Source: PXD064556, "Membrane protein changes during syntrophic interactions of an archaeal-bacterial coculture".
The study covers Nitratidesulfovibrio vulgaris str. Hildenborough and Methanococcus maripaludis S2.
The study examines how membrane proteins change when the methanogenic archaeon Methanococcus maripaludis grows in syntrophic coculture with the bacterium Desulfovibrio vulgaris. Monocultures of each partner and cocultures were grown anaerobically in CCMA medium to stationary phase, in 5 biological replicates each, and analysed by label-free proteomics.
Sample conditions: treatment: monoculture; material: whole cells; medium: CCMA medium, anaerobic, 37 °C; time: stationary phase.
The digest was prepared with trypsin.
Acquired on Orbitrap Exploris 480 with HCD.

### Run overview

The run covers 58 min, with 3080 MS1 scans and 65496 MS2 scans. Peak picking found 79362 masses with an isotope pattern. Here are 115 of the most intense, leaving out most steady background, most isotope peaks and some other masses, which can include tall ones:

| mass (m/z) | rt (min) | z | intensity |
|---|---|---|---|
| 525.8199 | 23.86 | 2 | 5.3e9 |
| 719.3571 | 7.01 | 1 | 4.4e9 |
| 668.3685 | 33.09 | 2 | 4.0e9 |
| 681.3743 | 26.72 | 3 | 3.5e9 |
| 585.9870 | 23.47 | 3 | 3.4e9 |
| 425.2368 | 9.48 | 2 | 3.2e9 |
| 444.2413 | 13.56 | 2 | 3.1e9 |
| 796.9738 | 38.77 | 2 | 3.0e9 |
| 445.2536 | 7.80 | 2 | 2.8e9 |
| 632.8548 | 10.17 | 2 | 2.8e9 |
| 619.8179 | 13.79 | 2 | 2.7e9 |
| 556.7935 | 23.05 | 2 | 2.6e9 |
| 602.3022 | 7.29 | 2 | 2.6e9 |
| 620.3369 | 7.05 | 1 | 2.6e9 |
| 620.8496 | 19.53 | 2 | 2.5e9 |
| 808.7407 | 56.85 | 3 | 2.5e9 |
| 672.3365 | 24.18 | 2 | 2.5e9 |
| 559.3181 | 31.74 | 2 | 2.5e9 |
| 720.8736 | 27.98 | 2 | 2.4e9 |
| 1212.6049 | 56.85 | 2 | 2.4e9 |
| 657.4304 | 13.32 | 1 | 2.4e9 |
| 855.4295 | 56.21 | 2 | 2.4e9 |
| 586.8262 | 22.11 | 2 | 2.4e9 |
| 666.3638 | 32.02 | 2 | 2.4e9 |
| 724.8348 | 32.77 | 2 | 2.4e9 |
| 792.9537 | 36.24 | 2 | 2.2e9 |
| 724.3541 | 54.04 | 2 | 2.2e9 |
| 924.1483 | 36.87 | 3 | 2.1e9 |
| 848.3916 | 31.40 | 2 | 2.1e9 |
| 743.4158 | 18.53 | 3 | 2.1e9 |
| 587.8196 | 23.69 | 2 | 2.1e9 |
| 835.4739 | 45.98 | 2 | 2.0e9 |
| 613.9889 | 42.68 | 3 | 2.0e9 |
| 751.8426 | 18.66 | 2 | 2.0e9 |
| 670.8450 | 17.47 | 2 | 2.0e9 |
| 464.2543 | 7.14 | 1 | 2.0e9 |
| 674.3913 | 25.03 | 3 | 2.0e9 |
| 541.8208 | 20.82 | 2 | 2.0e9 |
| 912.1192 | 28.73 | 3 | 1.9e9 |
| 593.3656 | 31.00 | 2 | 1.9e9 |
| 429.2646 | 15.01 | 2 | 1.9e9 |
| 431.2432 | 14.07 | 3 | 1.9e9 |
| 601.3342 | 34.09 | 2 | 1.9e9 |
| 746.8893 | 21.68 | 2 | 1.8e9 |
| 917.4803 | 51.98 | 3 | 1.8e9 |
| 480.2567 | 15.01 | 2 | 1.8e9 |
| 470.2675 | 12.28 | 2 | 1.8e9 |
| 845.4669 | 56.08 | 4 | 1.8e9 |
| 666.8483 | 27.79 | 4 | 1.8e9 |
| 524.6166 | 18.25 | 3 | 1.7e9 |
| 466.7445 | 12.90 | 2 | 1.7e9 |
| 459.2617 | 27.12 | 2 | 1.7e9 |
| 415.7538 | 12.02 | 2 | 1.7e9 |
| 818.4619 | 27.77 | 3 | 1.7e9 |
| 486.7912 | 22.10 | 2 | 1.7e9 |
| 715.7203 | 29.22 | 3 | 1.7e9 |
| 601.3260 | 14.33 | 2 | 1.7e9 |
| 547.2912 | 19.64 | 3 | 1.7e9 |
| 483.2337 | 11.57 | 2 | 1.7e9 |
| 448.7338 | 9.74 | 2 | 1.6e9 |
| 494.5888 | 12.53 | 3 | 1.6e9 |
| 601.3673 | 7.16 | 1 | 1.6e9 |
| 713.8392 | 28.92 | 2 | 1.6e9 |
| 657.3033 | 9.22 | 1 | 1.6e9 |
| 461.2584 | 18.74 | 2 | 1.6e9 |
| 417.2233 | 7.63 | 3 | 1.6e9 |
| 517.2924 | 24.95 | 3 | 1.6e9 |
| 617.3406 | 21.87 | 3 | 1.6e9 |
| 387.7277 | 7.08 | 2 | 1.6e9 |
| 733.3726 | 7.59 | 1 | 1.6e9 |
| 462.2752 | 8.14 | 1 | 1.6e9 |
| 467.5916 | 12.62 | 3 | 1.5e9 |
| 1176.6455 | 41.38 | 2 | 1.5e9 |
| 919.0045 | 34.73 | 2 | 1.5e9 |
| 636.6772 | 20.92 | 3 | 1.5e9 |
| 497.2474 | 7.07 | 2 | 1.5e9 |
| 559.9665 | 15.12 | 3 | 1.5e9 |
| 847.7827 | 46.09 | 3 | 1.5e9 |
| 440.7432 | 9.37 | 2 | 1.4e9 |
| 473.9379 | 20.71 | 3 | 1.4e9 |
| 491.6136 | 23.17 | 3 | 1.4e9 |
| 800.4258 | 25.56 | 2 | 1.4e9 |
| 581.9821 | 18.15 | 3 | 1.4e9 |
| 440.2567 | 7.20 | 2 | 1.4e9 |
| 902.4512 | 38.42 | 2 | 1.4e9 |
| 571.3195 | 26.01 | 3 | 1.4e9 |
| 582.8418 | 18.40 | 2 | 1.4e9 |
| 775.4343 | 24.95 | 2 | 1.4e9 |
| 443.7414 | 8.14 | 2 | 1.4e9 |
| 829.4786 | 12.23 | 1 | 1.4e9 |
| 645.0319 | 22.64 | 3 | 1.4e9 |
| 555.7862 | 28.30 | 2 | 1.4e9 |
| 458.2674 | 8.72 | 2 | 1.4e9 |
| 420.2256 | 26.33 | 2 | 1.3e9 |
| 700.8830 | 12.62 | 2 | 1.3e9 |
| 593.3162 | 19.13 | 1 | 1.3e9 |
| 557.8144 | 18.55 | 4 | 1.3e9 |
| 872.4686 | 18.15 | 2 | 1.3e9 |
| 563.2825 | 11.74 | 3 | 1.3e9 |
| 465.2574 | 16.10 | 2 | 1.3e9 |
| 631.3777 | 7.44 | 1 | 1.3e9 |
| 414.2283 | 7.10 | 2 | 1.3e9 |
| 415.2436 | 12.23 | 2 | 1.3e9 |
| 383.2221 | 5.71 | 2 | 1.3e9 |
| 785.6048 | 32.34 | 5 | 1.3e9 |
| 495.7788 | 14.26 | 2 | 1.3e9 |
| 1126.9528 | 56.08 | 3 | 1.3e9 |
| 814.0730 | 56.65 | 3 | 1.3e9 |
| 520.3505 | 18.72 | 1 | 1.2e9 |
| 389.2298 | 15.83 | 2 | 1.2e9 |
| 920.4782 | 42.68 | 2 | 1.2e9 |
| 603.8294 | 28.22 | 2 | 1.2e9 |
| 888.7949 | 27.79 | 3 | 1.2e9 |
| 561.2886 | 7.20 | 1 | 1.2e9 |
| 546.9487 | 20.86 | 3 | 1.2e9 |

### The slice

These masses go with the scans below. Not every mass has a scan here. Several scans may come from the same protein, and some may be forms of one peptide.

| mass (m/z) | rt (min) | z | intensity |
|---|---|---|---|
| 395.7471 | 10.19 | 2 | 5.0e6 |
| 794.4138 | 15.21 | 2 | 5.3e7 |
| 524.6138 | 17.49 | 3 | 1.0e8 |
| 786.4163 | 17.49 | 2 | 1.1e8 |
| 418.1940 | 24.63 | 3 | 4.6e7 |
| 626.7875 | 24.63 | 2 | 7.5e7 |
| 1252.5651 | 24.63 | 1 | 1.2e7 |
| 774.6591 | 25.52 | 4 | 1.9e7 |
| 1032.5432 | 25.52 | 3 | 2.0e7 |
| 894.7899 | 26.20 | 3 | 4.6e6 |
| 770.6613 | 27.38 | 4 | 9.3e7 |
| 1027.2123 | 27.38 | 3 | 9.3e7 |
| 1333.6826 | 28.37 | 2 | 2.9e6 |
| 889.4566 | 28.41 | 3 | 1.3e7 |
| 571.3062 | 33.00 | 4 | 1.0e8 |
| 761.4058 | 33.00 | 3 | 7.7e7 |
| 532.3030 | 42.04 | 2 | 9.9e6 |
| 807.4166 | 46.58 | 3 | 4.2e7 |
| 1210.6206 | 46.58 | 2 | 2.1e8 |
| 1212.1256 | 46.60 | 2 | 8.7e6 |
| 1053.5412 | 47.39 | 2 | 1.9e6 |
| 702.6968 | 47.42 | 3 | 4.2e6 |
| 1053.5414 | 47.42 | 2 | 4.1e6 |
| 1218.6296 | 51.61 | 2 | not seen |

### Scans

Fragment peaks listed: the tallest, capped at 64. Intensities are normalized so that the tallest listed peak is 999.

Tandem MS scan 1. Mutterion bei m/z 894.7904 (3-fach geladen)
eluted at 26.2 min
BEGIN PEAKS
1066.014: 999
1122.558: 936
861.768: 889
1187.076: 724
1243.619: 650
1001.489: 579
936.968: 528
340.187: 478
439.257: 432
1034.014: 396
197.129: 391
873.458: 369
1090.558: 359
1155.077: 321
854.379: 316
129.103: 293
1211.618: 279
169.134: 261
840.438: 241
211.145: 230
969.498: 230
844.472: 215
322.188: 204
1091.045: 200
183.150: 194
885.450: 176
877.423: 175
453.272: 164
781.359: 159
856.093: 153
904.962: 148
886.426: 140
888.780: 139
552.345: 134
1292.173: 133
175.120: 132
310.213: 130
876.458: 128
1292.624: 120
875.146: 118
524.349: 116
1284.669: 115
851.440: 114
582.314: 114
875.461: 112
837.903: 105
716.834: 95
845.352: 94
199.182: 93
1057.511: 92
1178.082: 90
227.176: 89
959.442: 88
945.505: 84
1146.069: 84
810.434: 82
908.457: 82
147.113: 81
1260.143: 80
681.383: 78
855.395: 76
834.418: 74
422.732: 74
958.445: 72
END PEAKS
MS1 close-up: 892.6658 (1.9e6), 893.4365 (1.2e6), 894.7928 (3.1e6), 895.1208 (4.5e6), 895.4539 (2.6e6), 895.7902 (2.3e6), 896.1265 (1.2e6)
Peptide matches:
  VPLEIEEGNNM(+15.99)RPELTPAVETTAR [0.99]
From: Flagella accessory protein D (flaD, Q6LWN9)
Peaks accounted for:
175.120 y1
422.732 y8²⁺
945.505 y9
851.440 y15²⁺
908.457 y16²⁺
936.968 y17²⁺
1001.489 y18²⁺
1066.014 y19²⁺
1122.558 y20²⁺
1187.076 y21²⁺
1243.619 y22²⁺
861.768 y23³⁺
197.129 b2
310.213 b3
439.257 b4
552.345 b5
681.383 b6
810.434 b7
876.458 y16-CH4SO²⁺
1034.014 y19-CH4SO²⁺
1090.558 y20-CH4SO²⁺
1155.077 y21-CH4SO²⁺
1178.082 y21-H2O²⁺
1211.618 y22-CH4SO²⁺
169.134 a2
524.349 a5
873.458 p-CH4SO³⁺
888.780 p-H2O³⁺
183.150 PL-CO internal
211.145 PL internal
340.187 PLE internal
453.272 PLEI internal
582.314 PLEIE internal

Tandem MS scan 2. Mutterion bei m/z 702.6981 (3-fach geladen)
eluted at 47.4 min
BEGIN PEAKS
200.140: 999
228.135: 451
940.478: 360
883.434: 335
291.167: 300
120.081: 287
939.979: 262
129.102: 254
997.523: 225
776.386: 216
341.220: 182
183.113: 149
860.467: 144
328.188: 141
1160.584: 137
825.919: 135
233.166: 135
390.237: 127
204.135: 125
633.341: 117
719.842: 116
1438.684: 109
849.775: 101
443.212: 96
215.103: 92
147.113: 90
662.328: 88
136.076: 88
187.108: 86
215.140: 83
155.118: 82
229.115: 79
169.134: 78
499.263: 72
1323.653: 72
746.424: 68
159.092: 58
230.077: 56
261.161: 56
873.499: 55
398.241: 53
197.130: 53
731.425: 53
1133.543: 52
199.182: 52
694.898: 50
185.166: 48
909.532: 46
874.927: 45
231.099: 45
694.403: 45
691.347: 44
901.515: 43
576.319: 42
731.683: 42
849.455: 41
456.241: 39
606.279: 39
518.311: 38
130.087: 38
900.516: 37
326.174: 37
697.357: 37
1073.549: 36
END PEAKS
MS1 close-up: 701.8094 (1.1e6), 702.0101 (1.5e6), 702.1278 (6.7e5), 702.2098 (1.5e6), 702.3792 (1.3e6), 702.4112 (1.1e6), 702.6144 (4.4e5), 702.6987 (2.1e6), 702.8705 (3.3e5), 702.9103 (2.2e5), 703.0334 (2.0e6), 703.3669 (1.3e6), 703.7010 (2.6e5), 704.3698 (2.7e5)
Peptide matches:
  NLIDVLDYYHNLGWVSGK [0.99]
From: Flagella accessory protein D (flaD, Q6LWN9)
Peaks accounted for:
147.113 y1
204.135 y2
291.167 y3
390.237 y4
576.319 y5
633.341 y6
746.424 y7
860.467 y8
997.523 y9
499.263 y9²⁺
1160.584 y10
1323.653 y11
662.328 y11²⁺
1438.684 y12
719.842 y12²⁺
776.386 y13²⁺
825.919 y14²⁺
883.434 y15²⁺
939.979 y16²⁺
228.135 b2
341.220 b3
456.241 b4
129.102 y1-H2O
130.087 y1-NH3
187.108 y2-NH3
874.927 y15-NH3²⁺
200.140 a2
215.103 DV internal
328.188 IDV internal
136.076 immonium Y
159.092 immonium W
940.478 y16²⁺ iso1

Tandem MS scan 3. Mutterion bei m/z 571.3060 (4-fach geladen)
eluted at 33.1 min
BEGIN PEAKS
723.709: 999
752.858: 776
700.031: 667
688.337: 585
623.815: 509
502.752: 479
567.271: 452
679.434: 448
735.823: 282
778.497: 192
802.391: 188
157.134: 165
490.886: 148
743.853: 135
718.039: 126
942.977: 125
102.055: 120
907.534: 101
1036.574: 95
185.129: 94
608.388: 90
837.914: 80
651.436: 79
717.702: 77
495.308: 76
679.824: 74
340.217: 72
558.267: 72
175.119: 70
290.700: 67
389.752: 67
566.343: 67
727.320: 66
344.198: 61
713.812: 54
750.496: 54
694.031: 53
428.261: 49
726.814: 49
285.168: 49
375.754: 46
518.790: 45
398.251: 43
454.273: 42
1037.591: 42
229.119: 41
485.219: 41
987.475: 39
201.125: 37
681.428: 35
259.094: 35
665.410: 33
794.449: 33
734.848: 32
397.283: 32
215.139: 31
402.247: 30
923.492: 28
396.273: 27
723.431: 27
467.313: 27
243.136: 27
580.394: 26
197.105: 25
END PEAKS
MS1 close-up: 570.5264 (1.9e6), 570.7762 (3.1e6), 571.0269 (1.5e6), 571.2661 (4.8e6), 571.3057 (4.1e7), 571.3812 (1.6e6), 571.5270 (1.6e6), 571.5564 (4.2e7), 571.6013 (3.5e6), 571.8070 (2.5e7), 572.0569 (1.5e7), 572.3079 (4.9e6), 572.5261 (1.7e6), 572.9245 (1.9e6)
Peptide matches:
  LAGRPIAVEELEGMEREINR [0.99]
From: Flagella accessory protein D (flaD, Q6LWN9)
Peaks accounted for:
175.119 y1
402.247 y3
344.198 y5²⁺
502.752 y8²⁺
567.271 y9²⁺
623.815 y10²⁺
688.337 y11²⁺
752.858 y12²⁺
802.391 y13²⁺
837.914 y14²⁺
942.977 y16²⁺
700.031 y18³⁺
723.709 y19³⁺
185.129 b2
398.251 b4
495.308 b5
608.388 b6
679.434 b7
340.217 b7²⁺
778.497 b8
389.752 b8²⁺
907.534 b9
454.273 b9²⁺
1036.574 b10
518.790 b10²⁺
987.475 y8-NH3
558.267 y9-H2O²⁺
679.824 y11-NH3²⁺
743.853 y12-H2O²⁺
157.134 a2
467.313 a5
580.394 a6
651.436 a7
750.496 a8
201.125 VE-CO internal
215.139 EL-CO internal
229.119 VE internal
243.136 EL internal
259.094 EE internal
285.168 AGR internal
102.055 immonium E

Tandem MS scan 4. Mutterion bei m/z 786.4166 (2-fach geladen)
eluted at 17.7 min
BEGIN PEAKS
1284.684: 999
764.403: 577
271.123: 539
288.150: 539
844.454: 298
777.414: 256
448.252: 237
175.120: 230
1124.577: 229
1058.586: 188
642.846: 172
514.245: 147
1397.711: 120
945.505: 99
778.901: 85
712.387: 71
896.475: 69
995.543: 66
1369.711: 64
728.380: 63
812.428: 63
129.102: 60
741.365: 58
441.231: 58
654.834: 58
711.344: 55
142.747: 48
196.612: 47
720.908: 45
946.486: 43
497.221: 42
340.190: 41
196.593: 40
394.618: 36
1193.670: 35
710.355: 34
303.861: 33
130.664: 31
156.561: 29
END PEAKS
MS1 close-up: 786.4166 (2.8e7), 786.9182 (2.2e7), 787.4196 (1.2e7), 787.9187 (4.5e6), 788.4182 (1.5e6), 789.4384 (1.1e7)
Peptide matches:
  MRPELTPAVETTAR [0.99]
From: Flagella accessory protein D (flaD, Q6LWN9)
Peaks accounted for:
175.120 y1
448.252 y4
844.454 y8
945.505 y9
1058.586 y10
1284.684 y12
642.846 y12²⁺
288.150 b2
514.245 b4
728.380 b6
896.475 b8
995.543 b9
1124.577 b10
1397.711 b13
712.387 y13-NH3²⁺
271.123 b2-NH3
497.221 b4-NH3
711.344 b6-NH3
654.834 b12-H2O²⁺
1369.711 a13
777.414 p-H2O²⁺
340.190 PEL internal

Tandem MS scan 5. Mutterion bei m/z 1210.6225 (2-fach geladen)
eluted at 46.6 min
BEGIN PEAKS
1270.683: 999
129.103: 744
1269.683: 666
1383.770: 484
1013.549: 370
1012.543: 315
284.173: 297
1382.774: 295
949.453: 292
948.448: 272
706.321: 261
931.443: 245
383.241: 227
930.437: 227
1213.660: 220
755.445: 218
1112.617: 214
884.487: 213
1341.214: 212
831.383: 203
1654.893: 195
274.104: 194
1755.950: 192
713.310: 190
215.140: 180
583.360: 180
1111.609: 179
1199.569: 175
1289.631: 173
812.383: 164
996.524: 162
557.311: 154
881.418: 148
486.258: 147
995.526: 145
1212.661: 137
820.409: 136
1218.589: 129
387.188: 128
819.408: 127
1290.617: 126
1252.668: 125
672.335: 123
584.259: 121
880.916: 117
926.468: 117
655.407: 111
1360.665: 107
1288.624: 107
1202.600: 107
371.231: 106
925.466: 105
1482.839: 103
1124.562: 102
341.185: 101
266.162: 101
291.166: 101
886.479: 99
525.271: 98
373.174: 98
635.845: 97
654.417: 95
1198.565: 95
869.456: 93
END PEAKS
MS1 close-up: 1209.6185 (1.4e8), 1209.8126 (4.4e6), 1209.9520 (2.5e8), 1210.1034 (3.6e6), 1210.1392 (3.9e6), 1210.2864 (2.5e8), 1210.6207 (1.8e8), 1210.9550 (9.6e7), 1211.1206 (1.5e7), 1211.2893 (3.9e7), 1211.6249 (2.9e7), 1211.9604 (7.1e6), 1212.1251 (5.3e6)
Peptide matches:
  VGTGNLIDVLDYYHNLGWVSGK [0.60]
  other [0.40]
From: Flagella accessory protein D (flaD, Q6LWN9), if the peptide is right
Peaks accounted for:
291.166 y3
996.524 y17²⁺
869.456 b9
931.443 y16-NH3²⁺
525.271 b6-NH3
129.103 a2
Further peaks fit a co-eluting peptide: EIKWDFEPTAAAGDEVITGDVIGTVQETASIVHK/3 at m/z 1209.62, with y2 284.173, b3 371.231, y3 383.241, b4 557.311, y5 583.360, b5 672.335, y7 755.445, b6 819.408, y8 884.487, b7 948.448, y9 1012.543, y10 1111.609, y11 1212.661, y12 1269.683, b11 1288.624

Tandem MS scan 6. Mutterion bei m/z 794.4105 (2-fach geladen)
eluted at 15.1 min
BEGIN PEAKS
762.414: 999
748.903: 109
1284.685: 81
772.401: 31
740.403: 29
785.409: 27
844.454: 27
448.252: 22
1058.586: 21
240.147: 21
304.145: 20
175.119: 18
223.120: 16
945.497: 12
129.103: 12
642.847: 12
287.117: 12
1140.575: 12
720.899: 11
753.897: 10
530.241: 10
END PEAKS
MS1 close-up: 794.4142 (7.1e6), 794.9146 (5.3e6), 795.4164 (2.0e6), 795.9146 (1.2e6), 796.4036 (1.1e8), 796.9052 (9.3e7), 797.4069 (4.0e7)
Relative to scan 4, the neutral mass is about 15.99 Da heavier. Shared peaks include that scan's y1, y4, y8, y9, y10, y12 and y12²⁺. Moved by the same mass: that scan's b2 to 304.145, b4 to 530.241, b10 to 1140.575.
Peptide matches:
  M(+15.99)RPELTPAVETTAR [0.99]
From: Flagella accessory protein D (flaD, Q6LWN9)
Peaks accounted for:
175.119 y1
448.252 y4
844.454 y8
945.497 y9
1058.586 y10
1284.685 y12
642.847 y12²⁺
720.899 y13²⁺
304.145 b2
530.241 b4
1140.575 b10
240.147 b2-CH4SO
287.117 b2-NH3
762.414 p-CH4SO²⁺
785.409 p-H2O²⁺

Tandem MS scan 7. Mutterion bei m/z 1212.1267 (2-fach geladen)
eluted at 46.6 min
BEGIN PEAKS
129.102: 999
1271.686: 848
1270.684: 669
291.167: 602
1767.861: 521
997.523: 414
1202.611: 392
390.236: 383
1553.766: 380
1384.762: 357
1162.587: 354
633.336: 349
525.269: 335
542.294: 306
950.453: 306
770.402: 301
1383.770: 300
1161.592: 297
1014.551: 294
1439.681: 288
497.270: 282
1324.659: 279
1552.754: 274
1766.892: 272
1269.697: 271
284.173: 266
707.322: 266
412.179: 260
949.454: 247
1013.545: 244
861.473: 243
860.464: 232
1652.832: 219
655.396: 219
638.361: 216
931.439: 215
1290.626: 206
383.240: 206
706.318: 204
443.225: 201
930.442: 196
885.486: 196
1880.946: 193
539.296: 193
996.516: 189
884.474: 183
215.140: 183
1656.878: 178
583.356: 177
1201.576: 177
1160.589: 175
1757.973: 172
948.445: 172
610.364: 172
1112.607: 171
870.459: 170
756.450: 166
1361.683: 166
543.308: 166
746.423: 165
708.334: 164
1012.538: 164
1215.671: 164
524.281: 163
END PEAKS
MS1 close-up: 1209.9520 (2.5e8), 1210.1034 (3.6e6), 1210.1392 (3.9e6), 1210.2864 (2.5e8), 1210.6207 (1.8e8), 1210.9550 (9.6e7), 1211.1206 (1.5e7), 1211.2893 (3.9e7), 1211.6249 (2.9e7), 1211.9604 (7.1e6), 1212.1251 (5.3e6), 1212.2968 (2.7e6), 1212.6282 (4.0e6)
Peptide matches:
  VGTGNLIDVLDYYHNLGWVSGK as its M+3 isotope [0.90]
From: Flagella accessory protein D (flaD, Q6LWN9)
Peaks accounted for:
291.167 y3
390.236 y4
633.336 y6
746.423 y7
860.464 y8
997.523 y9
1160.589 y10
996.516 y17²⁺
542.294 b6
770.402 b8
412.179 b5-NH3
524.281 b6-H2O
525.269 b6-NH3
129.102 a2
861.473 y8 iso1
1161.592 y10 iso1
1162.587 y10 iso2

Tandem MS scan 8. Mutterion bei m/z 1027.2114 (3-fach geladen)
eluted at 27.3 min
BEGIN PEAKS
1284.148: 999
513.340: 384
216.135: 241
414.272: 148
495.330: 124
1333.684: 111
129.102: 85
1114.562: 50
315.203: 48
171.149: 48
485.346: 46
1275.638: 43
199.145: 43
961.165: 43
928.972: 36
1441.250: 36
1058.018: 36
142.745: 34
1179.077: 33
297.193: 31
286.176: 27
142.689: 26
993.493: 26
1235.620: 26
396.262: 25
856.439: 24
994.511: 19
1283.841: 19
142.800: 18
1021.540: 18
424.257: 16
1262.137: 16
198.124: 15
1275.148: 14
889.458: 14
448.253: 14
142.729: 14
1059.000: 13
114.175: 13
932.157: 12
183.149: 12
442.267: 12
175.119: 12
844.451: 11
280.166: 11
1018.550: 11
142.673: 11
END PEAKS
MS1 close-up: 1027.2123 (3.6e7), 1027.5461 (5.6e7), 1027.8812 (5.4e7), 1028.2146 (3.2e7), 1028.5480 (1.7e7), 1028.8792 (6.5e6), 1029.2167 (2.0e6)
Compared with scan 4, this peptide measures about 1507.79 Da heavier. The peaks in common include that scan's y1, y4 and y8.
Peptide matches:
  VVSKVPLEIEEGNNMRPELTPAVETTAR [0.90]
From: Flagella accessory protein D (flaD, Q6LWN9)
Peaks accounted for:
175.119 y1
448.253 y4
844.451 y8
928.972 y17²⁺
993.493 y18²⁺
1058.018 y19²⁺
1114.562 y20²⁺
1179.077 y21²⁺
1235.620 y22²⁺
1284.148 y23²⁺
1333.684 y24²⁺
932.157 y25³⁺
1441.250 y26²⁺
961.165 y26³⁺
199.145 b2
286.176 b3
414.272 b4
513.340 b5
1275.148 y23-H2O²⁺
1275.638 y23-NH3²⁺
396.262 b4-H2O
495.330 b5-H2O
171.149 a2
485.346 a5
1021.540 p-NH3³⁺
198.124 SK-H2O internal
216.135 SK internal
297.193 VSK-H2O internal
315.203 VSK internal

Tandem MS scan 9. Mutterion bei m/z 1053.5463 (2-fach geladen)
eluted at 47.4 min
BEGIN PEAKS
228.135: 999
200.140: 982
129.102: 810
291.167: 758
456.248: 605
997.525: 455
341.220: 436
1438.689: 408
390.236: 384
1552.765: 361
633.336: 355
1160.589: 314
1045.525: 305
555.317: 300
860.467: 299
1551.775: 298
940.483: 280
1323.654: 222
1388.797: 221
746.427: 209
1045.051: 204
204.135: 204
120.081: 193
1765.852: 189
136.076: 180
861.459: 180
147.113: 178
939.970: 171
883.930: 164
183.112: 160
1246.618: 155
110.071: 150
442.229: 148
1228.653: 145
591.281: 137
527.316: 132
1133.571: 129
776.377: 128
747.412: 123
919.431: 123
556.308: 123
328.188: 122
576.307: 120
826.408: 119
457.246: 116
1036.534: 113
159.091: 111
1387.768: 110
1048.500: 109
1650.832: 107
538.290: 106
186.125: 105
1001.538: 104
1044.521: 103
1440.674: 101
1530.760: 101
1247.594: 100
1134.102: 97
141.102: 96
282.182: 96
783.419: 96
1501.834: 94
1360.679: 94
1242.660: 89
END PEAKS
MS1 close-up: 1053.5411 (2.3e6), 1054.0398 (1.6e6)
The same neutral mass as scan 2, at another charge and at about the same time. Shared peaks include scan 2's y7, y8, y9, y10, y11, y12, y13²⁺ and y16²⁺.
Peptide matches:
  NLIDVLDYYHNLGWVSGK [0.99]
From: Flagella accessory protein D (flaD, Q6LWN9)
Peaks accounted for:
147.113 y1
204.135 y2
291.167 y3
390.236 y4
576.307 y5
633.336 y6
746.427 y7
860.467 y8
997.525 y9
1160.589 y10
1323.654 y11
1438.689 y12
1551.775 y13
776.377 y13²⁺
1650.832 y14
1765.852 y15
939.970 y16²⁺
228.135 b2
341.220 b3
456.248 b4
555.317 b5
783.419 b7
1246.618 b10
1360.679 b11
1530.760 b13
129.102 y1-H2O
186.125 y2-H2O
538.290 b5-NH3
200.140 a2
527.316 a5
1044.521 p-H2O²⁺
328.188 IDV internal
110.071 immonium H
136.076 immonium Y
159.091 immonium W

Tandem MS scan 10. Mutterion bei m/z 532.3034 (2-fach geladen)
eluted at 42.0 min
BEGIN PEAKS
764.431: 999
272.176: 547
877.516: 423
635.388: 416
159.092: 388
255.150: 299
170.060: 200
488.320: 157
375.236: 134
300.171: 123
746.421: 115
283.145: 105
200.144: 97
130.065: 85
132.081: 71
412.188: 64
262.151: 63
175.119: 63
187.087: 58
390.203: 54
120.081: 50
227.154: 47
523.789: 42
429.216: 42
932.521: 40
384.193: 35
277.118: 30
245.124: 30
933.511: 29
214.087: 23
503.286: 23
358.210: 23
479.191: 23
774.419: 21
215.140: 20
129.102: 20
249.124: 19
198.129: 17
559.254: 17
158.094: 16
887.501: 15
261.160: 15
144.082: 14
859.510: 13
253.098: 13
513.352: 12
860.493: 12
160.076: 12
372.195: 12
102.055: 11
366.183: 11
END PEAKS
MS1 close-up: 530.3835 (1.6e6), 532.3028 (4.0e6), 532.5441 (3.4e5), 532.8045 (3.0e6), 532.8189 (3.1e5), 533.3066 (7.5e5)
Peptide matches:
  WLEFLISR [0.99]
From: Flagella accessory protein D (flaD, Q6LWN9)
Peaks accounted for:
175.119 y1
262.151 y2
375.236 y3
488.320 y4
635.388 y5
764.431 y6
877.516 y7
300.171 b2
429.216 b3
158.094 y1-NH3
245.124 y2-NH3
358.210 y3-NH3
746.421 y6-H2O
859.510 y7-H2O
860.493 y7-NH3
272.176 a2
523.789 p-NH3²⁺
249.124 EF-CO internal
261.160 FL internal
277.118 EF internal
372.195 LEF-H2O internal
390.203 LEF internal
503.286 LEFL internal
102.055 immonium E
120.081 immonium F
159.092 immonium W

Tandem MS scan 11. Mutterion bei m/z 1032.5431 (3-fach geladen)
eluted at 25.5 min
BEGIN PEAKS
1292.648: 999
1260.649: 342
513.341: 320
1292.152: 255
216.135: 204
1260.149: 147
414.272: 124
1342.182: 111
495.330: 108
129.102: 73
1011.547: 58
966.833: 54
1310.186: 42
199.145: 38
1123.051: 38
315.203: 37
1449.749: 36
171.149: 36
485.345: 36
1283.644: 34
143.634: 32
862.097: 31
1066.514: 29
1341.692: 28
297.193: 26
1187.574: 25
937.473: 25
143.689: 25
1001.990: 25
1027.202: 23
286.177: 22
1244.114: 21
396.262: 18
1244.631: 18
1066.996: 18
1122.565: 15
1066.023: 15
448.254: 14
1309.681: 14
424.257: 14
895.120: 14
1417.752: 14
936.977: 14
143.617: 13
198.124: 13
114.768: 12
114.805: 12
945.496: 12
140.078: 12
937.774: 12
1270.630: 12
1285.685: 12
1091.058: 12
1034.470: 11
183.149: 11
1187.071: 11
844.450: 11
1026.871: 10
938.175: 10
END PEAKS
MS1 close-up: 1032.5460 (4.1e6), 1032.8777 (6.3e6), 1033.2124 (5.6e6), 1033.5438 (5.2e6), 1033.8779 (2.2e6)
Compared with scan 8, this peptide measures about 16.00 Da heavier. Recurring here: that scan's b2, b3, b4, b5, y4 and y8. Shifted by that mass, divided by the ion's charge: scan 8's y17²⁺ to 936.977, y19²⁺ to 1066.023, y20²⁺ to 1122.565, y21²⁺ to 1187.071, y23²⁺ to 1292.152.
Peptide matches:
  VVSKVPLEIEEGNNM(+15.99)RPELTPAVETTAR [0.90]
From: Flagella accessory protein D (flaD, Q6LWN9)
Peaks accounted for:
448.254 y4
844.450 y8
945.496 y9
936.977 y17²⁺
1066.023 y19²⁺
1122.565 y20²⁺
1187.071 y21²⁺
1292.152 y23²⁺
1341.692 y24²⁺
199.145 b2
286.177 b3
414.272 b4
513.341 b5
1260.149 b23²⁺
1283.644 y23-NH3²⁺
1309.681 y24-CH4SO²⁺
396.262 b4-H2O
495.330 b5-H2O
171.149 a2
485.345 a5
1026.871 p-NH3³⁺
297.193 VSK-H2O internal
315.203 VSK internal
937.473 y17²⁺ iso1
1027.202 p-NH3³⁺ iso1
1187.574 y21²⁺ iso1
1260.649 b23²⁺ iso1
1310.186 y24-CH4SO²⁺ iso1

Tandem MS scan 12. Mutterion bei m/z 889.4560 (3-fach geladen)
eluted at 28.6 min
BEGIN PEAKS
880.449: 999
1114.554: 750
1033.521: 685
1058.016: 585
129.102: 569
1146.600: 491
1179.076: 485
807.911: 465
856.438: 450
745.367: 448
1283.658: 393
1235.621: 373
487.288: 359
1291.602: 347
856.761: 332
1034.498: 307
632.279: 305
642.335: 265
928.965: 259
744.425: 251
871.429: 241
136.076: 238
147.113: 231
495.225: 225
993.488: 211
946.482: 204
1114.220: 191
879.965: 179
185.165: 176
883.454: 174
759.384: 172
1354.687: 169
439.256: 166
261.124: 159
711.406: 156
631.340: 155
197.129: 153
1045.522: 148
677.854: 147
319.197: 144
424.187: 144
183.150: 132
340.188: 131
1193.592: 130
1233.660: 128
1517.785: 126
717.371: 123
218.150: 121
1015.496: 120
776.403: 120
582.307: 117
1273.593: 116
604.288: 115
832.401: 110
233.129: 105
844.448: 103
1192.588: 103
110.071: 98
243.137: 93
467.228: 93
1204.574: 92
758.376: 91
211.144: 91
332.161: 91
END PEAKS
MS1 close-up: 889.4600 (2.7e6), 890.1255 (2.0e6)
Compared with scan 1, this peptide measures about 16.00 Da lighter. The peaks in common include scan 1's b2 and b4. Shifted by that mass, divided by the ion's charge: that scan's y17²⁺ to 928.965, y18²⁺ to 993.488, y19²⁺ to 1058.016, y20²⁺ to 1114.554, y21²⁺ to 1179.076.
Peptide matches:
  VPLEIEEGNNMRPELTPAVETTAR [0.90]
From: Flagella accessory protein D (flaD, Q6LWN9)
Peaks accounted for:
844.448 y8
928.965 y17²⁺
993.488 y18²⁺
1058.016 y19²⁺
1114.554 y20²⁺
1179.076 y21²⁺
1235.621 y22²⁺
856.438 y23³⁺
197.129 b2
439.256 b4
1045.522 b19²⁺
883.454 p-H2O³⁺
340.188 PLE internal

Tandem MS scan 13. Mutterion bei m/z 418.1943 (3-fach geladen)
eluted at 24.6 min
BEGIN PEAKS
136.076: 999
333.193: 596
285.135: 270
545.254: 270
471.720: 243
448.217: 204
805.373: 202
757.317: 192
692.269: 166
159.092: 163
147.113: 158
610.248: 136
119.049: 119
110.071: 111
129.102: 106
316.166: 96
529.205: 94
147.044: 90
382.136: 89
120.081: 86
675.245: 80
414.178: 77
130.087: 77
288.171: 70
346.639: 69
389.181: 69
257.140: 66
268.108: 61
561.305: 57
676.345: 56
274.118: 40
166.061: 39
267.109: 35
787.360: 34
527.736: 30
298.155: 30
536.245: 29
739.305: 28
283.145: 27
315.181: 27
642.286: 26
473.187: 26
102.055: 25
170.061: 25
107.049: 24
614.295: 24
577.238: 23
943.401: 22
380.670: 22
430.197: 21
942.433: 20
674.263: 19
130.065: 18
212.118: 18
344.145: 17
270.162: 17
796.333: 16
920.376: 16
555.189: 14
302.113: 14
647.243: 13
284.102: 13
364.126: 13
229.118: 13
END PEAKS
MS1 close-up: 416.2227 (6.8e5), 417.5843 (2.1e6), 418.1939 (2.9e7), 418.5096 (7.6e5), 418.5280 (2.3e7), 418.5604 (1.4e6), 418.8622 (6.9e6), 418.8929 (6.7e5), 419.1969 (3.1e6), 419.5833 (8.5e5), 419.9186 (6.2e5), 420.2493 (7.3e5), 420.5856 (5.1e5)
Peptide matches:
  YFHEDIDWK [0.99]
From: Flagella accessory protein D (flaD, Q6LWN9)
Peaks accounted for:
147.113 y1
333.193 y2
448.217 y3
561.305 y4
805.373 y6
942.433 y7
471.720 y7²⁺
545.254 y8²⁺
577.238 b4
692.269 b5
346.639 b5²⁺
920.376 b7
129.102 y1-H2O
130.087 y1-NH3
315.181 y2-H2O
316.166 y2-NH3
787.360 y6-H2O
536.245 y8-H2O²⁺
674.263 b5-H2O
283.145 a2
229.118 DI internal
257.140 FH-CO internal
267.109 HE internal
274.118 DW-CO internal
285.135 FH internal
302.113 DW internal
344.145 DID internal
364.126 HED-H2O internal
382.136 HED internal
414.178 FHE internal
473.187 EDID internal
529.205 FHED internal
102.055 immonium E
110.071 immonium H
120.081 immonium F
136.076 immonium Y
159.092 immonium W

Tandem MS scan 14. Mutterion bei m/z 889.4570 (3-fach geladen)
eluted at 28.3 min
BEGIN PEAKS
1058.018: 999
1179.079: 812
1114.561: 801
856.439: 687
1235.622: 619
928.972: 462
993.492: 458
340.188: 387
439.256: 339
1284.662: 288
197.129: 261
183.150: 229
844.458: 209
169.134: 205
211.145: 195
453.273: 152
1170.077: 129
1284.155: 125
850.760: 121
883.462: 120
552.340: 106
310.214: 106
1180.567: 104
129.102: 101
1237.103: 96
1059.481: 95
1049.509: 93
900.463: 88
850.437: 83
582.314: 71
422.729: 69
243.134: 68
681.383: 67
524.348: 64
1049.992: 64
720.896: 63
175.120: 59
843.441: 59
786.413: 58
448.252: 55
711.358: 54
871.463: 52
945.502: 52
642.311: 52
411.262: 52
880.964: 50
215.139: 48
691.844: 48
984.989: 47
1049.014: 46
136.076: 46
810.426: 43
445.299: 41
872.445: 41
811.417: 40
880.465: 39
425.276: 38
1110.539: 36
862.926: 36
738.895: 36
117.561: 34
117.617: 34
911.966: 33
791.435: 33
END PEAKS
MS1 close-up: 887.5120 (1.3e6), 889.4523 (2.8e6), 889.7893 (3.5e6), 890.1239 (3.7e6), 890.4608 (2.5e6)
The same precursor as scan 12 and at about the same time. Recurring here: scan 12's y8, y17²⁺, y18²⁺, y19²⁺, y20²⁺, y21²⁺, y22²⁺ and y23³⁺.
Peptide matches:
  VPLEIEEGNNMRPELTPAVETTAR [0.99]
From: Flagella accessory protein D (flaD, Q6LWN9)
Peaks accounted for:
175.120 y1
448.252 y4
844.458 y8
422.729 y8²⁺
945.502 y9
720.896 y13²⁺
786.413 y14²⁺
843.441 y15²⁺
900.463 y16²⁺
928.972 y17²⁺
993.492 y18²⁺
1058.018 y19²⁺
1114.561 y20²⁺
1179.079 y21²⁺
1235.622 y22²⁺
1284.155 y23²⁺
856.439 y23³⁺
197.129 b2
310.214 b3
439.256 b4
552.340 b5
681.383 b6
810.426 b7
691.844 b12²⁺
911.966 b16²⁺
984.989 y18-NH3²⁺
1049.014 y19-H2O²⁺
1049.509 y19-NH3²⁺
1170.077 y21-H2O²⁺
169.134 a2
411.262 a4
524.348 a5
883.462 p-H2O³⁺
183.150 PL-CO internal
211.145 PL internal
215.139 LT internal
243.134 LE internal
340.188 PLE internal
453.273 PLEI internal
582.314 PLEIE internal
711.358 PLEIEE internal
1284.662 y23²⁺ iso1

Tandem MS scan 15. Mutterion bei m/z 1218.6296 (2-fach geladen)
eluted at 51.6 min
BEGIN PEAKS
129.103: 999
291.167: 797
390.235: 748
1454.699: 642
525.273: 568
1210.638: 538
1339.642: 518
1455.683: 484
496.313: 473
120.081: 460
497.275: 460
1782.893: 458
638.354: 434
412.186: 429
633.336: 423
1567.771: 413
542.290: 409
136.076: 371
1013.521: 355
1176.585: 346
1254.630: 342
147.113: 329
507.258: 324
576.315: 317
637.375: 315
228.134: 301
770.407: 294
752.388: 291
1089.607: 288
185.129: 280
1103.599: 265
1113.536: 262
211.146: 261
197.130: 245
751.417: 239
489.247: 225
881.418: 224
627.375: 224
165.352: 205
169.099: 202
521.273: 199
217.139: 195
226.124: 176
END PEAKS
Peptide matches:
  VGTGNLIDVLDYYH(+15.99)NLGWVSGK [0.40]
  other [0.60]
From: Flagella accessory protein D (flaD, Q6LWN9), if the peptide is right
Peaks accounted for:
147.113 y1
291.167 y3
390.235 y4
576.315 y5
633.336 y6
1013.521 y9
1176.585 y10
1339.642 y11
1567.771 y13
542.290 b6
770.407 b8
412.186 b5-NH3
525.273 b6-NH3
637.375 b7-H2O
638.354 b7-NH3
752.388 b8-H2O
129.103 a2
228.134 NL internal
136.076 immonium Y

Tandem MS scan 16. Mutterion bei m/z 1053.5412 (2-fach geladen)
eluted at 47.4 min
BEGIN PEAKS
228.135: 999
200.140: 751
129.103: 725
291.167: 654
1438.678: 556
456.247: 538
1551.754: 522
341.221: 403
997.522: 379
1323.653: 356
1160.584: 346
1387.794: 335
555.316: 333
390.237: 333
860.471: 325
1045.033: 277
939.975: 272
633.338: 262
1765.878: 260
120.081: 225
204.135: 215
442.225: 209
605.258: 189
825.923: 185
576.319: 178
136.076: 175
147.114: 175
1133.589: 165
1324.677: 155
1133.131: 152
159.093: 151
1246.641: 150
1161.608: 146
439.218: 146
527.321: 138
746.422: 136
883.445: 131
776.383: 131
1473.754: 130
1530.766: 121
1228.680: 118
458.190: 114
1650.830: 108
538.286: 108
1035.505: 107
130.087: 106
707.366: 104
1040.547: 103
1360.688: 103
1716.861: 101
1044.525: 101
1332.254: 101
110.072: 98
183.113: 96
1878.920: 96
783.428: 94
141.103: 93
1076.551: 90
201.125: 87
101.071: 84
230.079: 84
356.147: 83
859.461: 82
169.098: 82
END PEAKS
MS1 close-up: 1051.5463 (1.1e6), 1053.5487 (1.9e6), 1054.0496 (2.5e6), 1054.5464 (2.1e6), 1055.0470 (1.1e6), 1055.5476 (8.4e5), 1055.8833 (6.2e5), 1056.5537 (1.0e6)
The same neutral mass as scan 2, in a different charge state and at about the same time. Shared peaks include scan 2's y9, y10, y11, y12, y13²⁺, y14²⁺, y15²⁺ and y16²⁺.
Peptide matches:
  NLIDVLDYYHNLGWVSGK [0.99]
From: Flagella accessory protein D (flaD, Q6LWN9)
Peaks accounted for:
147.114 y1
204.135 y2
291.167 y3
390.237 y4
576.319 y5
633.338 y6
746.422 y7
860.471 y8
997.522 y9
1160.584 y10
1323.653 y11
1438.678 y12
1551.754 y13
776.383 y13²⁺
1650.830 y14
825.923 y14²⁺
1765.878 y15
883.445 y15²⁺
1878.920 y16
939.975 y16²⁺
228.135 b2
341.221 b3
456.247 b4
555.316 b5
783.428 b7
1473.754 b12
1530.766 b13
1716.861 b14
129.103 y1-H2O
130.087 y1-NH3
439.218 b4-NH3
538.286 b5-NH3
200.140 a2
527.321 a5
1044.525 p-H2O²⁺
1045.033 p-NH3²⁺
110.072 immonium H
136.076 immonium Y
159.093 immonium W

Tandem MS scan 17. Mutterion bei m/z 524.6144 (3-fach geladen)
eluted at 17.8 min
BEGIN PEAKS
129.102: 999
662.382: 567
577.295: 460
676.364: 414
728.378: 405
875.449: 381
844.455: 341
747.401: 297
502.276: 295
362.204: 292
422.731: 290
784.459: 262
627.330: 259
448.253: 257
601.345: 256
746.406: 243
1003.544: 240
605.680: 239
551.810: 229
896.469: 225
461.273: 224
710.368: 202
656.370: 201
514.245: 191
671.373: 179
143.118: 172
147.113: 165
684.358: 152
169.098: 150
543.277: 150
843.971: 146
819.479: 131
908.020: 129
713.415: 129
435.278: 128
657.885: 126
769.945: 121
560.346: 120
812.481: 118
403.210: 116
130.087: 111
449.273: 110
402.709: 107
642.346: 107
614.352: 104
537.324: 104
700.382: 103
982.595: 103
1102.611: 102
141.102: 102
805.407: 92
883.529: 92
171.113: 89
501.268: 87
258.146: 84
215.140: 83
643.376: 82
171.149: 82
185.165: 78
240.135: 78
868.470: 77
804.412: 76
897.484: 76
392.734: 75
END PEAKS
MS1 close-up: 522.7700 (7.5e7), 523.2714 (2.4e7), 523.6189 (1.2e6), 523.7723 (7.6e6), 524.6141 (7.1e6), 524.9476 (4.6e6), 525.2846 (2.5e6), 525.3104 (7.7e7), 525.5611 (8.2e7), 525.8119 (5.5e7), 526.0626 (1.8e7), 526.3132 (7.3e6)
Same neutral mass as scan 4, at another charge and at about the same time. Recurring here: that scan's b4, b6, b8, y4 and y8.
Peptide matches:
  MRPELTPAVETTAR [0.99]
From: Flagella accessory protein D (flaD, Q6LWN9)
Peaks accounted for:
448.253 y4
577.295 y5
676.364 y6
747.401 y7
844.455 y8
422.731 y8²⁺
514.245 b4
627.330 b5
728.378 b6
896.469 b8
710.368 b6-H2O
700.382 a6
868.470 a8

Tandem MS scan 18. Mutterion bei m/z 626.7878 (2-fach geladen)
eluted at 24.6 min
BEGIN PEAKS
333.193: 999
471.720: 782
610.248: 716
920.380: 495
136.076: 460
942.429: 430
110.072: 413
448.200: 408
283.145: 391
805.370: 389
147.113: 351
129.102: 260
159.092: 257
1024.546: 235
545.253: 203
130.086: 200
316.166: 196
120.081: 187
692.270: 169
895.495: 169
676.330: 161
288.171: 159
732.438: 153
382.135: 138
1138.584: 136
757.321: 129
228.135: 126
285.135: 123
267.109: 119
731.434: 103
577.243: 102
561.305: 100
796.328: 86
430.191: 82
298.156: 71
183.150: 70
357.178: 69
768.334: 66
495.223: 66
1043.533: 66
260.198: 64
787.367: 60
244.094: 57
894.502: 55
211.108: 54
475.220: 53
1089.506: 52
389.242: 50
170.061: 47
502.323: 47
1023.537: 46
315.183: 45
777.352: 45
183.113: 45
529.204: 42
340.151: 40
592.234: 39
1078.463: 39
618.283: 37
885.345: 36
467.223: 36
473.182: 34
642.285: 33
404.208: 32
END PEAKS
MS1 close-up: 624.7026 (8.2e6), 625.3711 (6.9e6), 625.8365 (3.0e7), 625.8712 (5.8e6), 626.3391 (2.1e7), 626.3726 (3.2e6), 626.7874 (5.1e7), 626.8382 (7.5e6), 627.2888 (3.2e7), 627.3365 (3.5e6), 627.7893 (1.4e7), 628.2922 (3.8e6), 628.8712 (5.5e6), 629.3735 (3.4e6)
The same neutral mass as scan 13, in a different charge state and at about the same time. The peaks in common include that scan's b7, y1, y2, y4, y6, y7, y7²⁺ and y8²⁺.
Peptide matches:
  YFHEDIDWK [0.99]
From: Flagella accessory protein D (flaD, Q6LWN9)
Peaks accounted for:
147.113 y1
333.193 y2
561.305 y4
676.330 y5
805.370 y6
942.429 y7
471.720 y7²⁺
1089.506 y8
545.253 y8²⁺
448.200 b3
577.243 b4
692.270 b5
920.380 b7
129.102 y1-H2O
130.086 y1-NH3
315.183 y2-H2O
316.166 y2-NH3
787.367 y6-H2O
430.191 b3-H2O
283.145 a2
267.109 HE internal
285.135 FH internal
382.135 HED internal
495.223 HEDI internal
529.204 FHED internal
110.072 immonium H
120.081 immonium F
136.076 immonium Y
159.092 immonium W
Further peaks fit a co-eluting peptide: INEYTQIELK/2 at m/z 625.84, with b2 228.135, y2 260.198, b3 357.178, y3 389.242, y4 502.323, y6 731.434, y8 1023.537

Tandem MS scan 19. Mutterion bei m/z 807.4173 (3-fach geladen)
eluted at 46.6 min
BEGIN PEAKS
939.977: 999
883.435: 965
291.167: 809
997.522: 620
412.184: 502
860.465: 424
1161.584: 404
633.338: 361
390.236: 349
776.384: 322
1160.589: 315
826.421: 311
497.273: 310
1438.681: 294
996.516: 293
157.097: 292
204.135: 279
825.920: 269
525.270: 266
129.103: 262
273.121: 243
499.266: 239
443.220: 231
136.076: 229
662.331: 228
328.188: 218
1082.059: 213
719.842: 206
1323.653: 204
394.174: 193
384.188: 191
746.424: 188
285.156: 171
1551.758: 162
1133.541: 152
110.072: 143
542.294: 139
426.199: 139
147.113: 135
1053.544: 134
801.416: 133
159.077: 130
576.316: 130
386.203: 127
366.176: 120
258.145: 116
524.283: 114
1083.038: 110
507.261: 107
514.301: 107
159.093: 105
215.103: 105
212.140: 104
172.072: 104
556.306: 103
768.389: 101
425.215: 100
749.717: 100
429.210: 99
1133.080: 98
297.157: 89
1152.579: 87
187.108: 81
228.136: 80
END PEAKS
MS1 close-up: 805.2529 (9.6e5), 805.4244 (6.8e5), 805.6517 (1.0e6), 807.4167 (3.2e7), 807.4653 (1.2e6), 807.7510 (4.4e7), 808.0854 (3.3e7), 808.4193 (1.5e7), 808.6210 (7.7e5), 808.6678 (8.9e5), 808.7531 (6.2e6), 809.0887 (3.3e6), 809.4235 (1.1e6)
Relative to scan 9, the neutral mass is about 314.15 Da heavier. Shared peaks include that scan's y8, y9, y10, y11, y12, y13, y13²⁺ and y16²⁺. Shifted by that mass: that scan's b2 to 542.294 (b6 here).
Peptide matches:
  VGTGNLIDVLDYYHNLGWVSGK [0.99]
From: Flagella accessory protein D (flaD, Q6LWN9)
Peaks accounted for:
147.113 y1
204.135 y2
291.167 y3
390.236 y4
576.316 y5
633.338 y6
746.424 y7
860.465 y8
997.522 y9
499.266 y9²⁺
1160.589 y10
1323.653 y11
662.331 y11²⁺
1438.681 y12
719.842 y12²⁺
1551.758 y13
776.384 y13²⁺
825.920 y14²⁺
883.435 y15²⁺
939.977 y16²⁺
996.516 y17²⁺
1053.544 y18²⁺
1082.059 y19²⁺
157.097 b2
258.145 b3
429.210 b5
542.294 b6
187.108 y2-NH3
1152.579 y21-NH3²⁺
297.157 b4-H2O
412.184 b5-NH3
524.283 b6-H2O
525.270 b6-NH3
129.103 a2
514.301 a6
801.416 p-H2O³⁺
159.077 GT internal
172.072 GN internal
215.103 DV internal
228.136 NL internal
273.121 TGN internal
285.156 GNL internal
328.188 IDV internal
386.203 TGNL internal
110.072 immonium H
136.076 immonium Y
159.093 immonium W
826.421 y14²⁺ iso1
1161.584 y10 iso1

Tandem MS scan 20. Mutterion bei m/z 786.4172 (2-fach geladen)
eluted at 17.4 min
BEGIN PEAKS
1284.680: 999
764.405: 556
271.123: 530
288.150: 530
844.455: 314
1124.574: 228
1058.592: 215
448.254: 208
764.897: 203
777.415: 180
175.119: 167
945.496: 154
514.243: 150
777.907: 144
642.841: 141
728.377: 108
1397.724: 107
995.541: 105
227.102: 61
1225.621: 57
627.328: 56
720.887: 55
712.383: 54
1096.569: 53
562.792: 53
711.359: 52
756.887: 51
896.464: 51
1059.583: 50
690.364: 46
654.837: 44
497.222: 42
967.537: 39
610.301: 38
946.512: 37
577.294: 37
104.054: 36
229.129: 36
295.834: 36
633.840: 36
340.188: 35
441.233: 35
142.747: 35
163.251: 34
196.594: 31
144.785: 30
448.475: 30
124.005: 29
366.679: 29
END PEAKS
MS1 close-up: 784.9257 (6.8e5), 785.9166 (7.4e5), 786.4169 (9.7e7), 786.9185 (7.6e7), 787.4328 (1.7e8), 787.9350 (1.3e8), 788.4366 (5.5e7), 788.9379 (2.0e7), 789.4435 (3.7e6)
The same precursor as scan 4 and at about the same time. The peaks in common include that scan's b13, y1, y4, y8, y9, y10, y12 and y12²⁺.
Peptide matches:
  MRPELTPAVETTAR [0.99]
From: Flagella accessory protein D (flaD, Q6LWN9)
Peaks accounted for:
175.119 y1
448.254 y4
577.294 y5
844.455 y8
945.496 y9
1058.592 y10
1284.680 y12
642.841 y12²⁺
720.887 y13²⁺
288.150 b2
514.243 b4
627.328 b5
728.377 b6
896.464 b8
995.541 b9
1124.574 b10
562.792 b10²⁺
1225.621 b11
1397.724 b13
229.129 y2-NH3
633.840 y12-H2O²⁺
712.383 y13-NH3²⁺
271.123 b2-NH3
497.222 b4-NH3
610.301 b5-NH3
711.359 b6-NH3
654.837 b12-H2O²⁺
690.364 b13-H2O²⁺
967.537 a9
777.415 p-H2O²⁺
777.907 p-NH3²⁺
227.102 PE internal
340.188 PEL internal
441.233 PELT internal
104.054 immonium M

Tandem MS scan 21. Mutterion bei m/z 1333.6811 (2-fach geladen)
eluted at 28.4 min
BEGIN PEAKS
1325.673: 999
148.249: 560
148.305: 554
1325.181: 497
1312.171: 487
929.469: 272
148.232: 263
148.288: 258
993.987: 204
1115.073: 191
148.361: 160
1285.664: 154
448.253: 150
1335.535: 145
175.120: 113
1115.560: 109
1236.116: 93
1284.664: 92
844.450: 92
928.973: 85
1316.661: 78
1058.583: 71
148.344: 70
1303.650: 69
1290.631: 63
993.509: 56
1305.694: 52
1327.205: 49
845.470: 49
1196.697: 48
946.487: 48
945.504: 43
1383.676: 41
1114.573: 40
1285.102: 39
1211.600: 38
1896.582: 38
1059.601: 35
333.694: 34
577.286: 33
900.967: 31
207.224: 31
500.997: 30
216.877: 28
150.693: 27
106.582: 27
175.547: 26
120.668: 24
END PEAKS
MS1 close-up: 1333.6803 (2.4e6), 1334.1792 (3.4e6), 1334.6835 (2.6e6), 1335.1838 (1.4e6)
Same neutral mass as scan 12, at another charge and at about the same time. The peaks in common include scan 12's y8, y17²⁺, y18²⁺ and y20²⁺.
Peptide matches:
  VPLEIEEGNNMRPELTPAVETTAR [0.90]
From: Flagella accessory protein D (flaD, Q6LWN9)
Peaks accounted for:
175.120 y1
448.253 y4
577.286 y5
844.450 y8
945.504 y9
1058.583 y10
1284.664 y12
928.973 y17²⁺
993.509 y18²⁺
1114.573 y20²⁺
1325.181 p-NH3²⁺
1325.673 p-NH3²⁺ iso1

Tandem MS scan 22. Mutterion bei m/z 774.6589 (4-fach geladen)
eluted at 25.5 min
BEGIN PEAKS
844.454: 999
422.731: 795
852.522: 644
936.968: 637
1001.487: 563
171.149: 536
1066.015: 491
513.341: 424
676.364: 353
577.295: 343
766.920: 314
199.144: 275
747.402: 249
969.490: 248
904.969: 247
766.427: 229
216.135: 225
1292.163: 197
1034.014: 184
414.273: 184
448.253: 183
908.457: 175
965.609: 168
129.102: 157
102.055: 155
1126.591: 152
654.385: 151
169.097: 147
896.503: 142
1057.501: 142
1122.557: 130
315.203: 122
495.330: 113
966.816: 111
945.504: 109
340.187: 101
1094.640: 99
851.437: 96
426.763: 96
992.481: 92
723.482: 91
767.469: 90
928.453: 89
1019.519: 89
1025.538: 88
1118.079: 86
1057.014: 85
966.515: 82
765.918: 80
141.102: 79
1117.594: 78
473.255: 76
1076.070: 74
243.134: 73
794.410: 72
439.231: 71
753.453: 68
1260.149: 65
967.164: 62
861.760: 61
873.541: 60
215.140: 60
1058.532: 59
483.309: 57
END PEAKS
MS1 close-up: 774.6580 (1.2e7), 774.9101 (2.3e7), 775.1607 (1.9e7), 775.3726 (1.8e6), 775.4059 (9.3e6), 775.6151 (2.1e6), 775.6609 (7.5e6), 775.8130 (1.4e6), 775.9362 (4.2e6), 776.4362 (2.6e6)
The same neutral mass as scan 11, in a different charge state and at about the same time. Shared peaks include scan 11's b4, b5, y4, y8, y9, y17²⁺, y19²⁺ and y20²⁺.
Peptide matches:
  VVSKVPLEIEEGNNM(+15.99)RPELTPAVETTAR [0.99]
From: Flagella accessory protein D (flaD, Q6LWN9)
Peaks accounted for:
448.253 y4
577.295 y5
676.364 y6
747.402 y7
844.454 y8
422.731 y8²⁺
945.504 y9
473.255 y9²⁺
794.410 y14²⁺
851.437 y15²⁺
908.457 y16²⁺
936.968 y17²⁺
1001.487 y18²⁺
1066.015 y19²⁺
1122.557 y20²⁺
861.760 y23³⁺
199.144 b2
414.273 b4
513.341 b5
723.482 b7
852.522 b8
426.763 b8²⁺
965.609 b9
483.309 b9²⁺
1094.640 b10
1019.519 b18²⁺
1076.070 b19²⁺
1126.591 b20²⁺
904.969 y17-CH4SO²⁺
928.453 y17-NH3²⁺
969.490 y18-CH4SO²⁺
992.481 y18-H2O²⁺
1034.014 y19-CH4SO²⁺
1057.014 y19-H2O²⁺
1057.501 y19-NH3²⁺
495.330 b5-H2O
1118.079 b20-NH3²⁺
171.149 a2
141.102 PA-CO internal
169.097 PA internal
215.140 LT internal
216.135 SK internal
243.134 LE internal
315.203 VSK internal
340.187 PLE internal
102.055 immonium E

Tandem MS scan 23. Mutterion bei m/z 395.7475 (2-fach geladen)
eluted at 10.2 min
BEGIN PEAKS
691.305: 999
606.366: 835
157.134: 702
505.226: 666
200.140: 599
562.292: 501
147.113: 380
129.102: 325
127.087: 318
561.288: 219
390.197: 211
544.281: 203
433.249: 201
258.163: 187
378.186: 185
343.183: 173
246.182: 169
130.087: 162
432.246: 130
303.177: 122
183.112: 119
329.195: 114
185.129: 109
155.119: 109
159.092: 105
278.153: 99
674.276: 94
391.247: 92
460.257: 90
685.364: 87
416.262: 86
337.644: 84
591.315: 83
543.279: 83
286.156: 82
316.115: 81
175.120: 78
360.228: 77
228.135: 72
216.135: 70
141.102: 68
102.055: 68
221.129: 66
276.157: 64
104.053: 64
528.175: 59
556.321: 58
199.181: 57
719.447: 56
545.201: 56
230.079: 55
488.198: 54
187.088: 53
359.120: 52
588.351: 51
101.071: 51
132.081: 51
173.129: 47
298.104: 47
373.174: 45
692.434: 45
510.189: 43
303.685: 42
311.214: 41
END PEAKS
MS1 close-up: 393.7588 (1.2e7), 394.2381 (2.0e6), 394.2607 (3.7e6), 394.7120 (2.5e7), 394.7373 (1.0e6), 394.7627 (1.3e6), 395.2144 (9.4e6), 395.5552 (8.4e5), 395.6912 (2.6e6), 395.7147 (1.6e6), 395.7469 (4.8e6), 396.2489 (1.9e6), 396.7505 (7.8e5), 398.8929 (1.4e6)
Peptide matches:
  AISKLMK [0.85]
  other [0.15]
From: Flagella accessory protein D (flaD, Q6LWN9)
Peaks accounted for:
147.113 y1
278.153 y2
606.366 y5
303.685 y5²⁺
719.447 y6
360.228 y6²⁺
185.129 b2
129.102 y1-H2O
130.087 y1-NH3
588.351 y5-H2O
157.134 a2
460.257 SKLM internal
104.053 immonium M

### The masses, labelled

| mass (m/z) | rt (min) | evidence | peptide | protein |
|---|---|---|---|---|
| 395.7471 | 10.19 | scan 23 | AISKLMK | flaD |
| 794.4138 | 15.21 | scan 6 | M(+15.99)RPELTPAVETTAR | flaD |
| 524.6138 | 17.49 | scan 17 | MRPELTPAVETTAR | flaD |
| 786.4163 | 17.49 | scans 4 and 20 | MRPELTPAVETTAR | flaD |
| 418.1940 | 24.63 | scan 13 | YFHEDIDWK | flaD |
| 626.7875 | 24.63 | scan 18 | YFHEDIDWK | flaD |
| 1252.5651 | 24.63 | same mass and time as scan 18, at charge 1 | YFHEDIDWK | flaD |
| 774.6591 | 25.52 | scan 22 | VVSKVPLEIEEGNNM(+15.99)RPELTPAVETTAR | flaD |
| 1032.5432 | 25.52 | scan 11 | VVSKVPLEIEEGNNM(+15.99)RPELTPAVETTAR | flaD |
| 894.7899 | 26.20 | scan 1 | VPLEIEEGNNM(+15.99)RPELTPAVETTAR | flaD |
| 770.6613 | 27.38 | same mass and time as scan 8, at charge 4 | VVSKVPLEIEEGNNMRPELTPAVETTAR | flaD |
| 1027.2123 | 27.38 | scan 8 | VVSKVPLEIEEGNNMRPELTPAVETTAR | flaD |
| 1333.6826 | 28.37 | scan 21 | VPLEIEEGNNMRPELTPAVETTAR | flaD |
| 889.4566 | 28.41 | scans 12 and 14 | VPLEIEEGNNMRPELTPAVETTAR | flaD |
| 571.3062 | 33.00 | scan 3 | LAGRPIAVEELEGMEREINR | flaD |
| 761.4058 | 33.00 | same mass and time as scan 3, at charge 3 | LAGRPIAVEELEGMEREINR | flaD |
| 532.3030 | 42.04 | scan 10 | WLEFLISR | flaD |
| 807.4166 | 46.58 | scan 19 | VGTGNLIDVLDYYHNLGWVSGK | flaD |
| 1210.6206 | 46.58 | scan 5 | VGTGNLIDVLDYYHNLGWVSGK (uncertain) | flaD, if the peptide is right |
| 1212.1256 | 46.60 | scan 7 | VGTGNLIDVLDYYHNLGWVSGK as its M+3 isotope | flaD |
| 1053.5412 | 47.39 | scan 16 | NLIDVLDYYHNLGWVSGK | flaD |
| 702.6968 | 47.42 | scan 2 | NLIDVLDYYHNLGWVSGK | flaD |
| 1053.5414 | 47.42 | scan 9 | NLIDVLDYYHNLGWVSGK | flaD |
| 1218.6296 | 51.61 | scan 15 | VGTGNLIDVLDYYH(+15.99)NLGWVSGK (only a guess) | flaD, if the peptide is right |

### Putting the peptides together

- Scans 1, 2, 3, 4, 6, 7, 8, 9, 10, 11, 12, 13, 14, 16, 17, 18, 19, 20, 21, 22 and 23: 9 peptides of Flagella accessory protein D (flaD, Q6LWN9). These scans cover residues 177-204, 221-257, 264-272 and 292-311 of its 322 residues. Scans 5 and 15 may belong here too.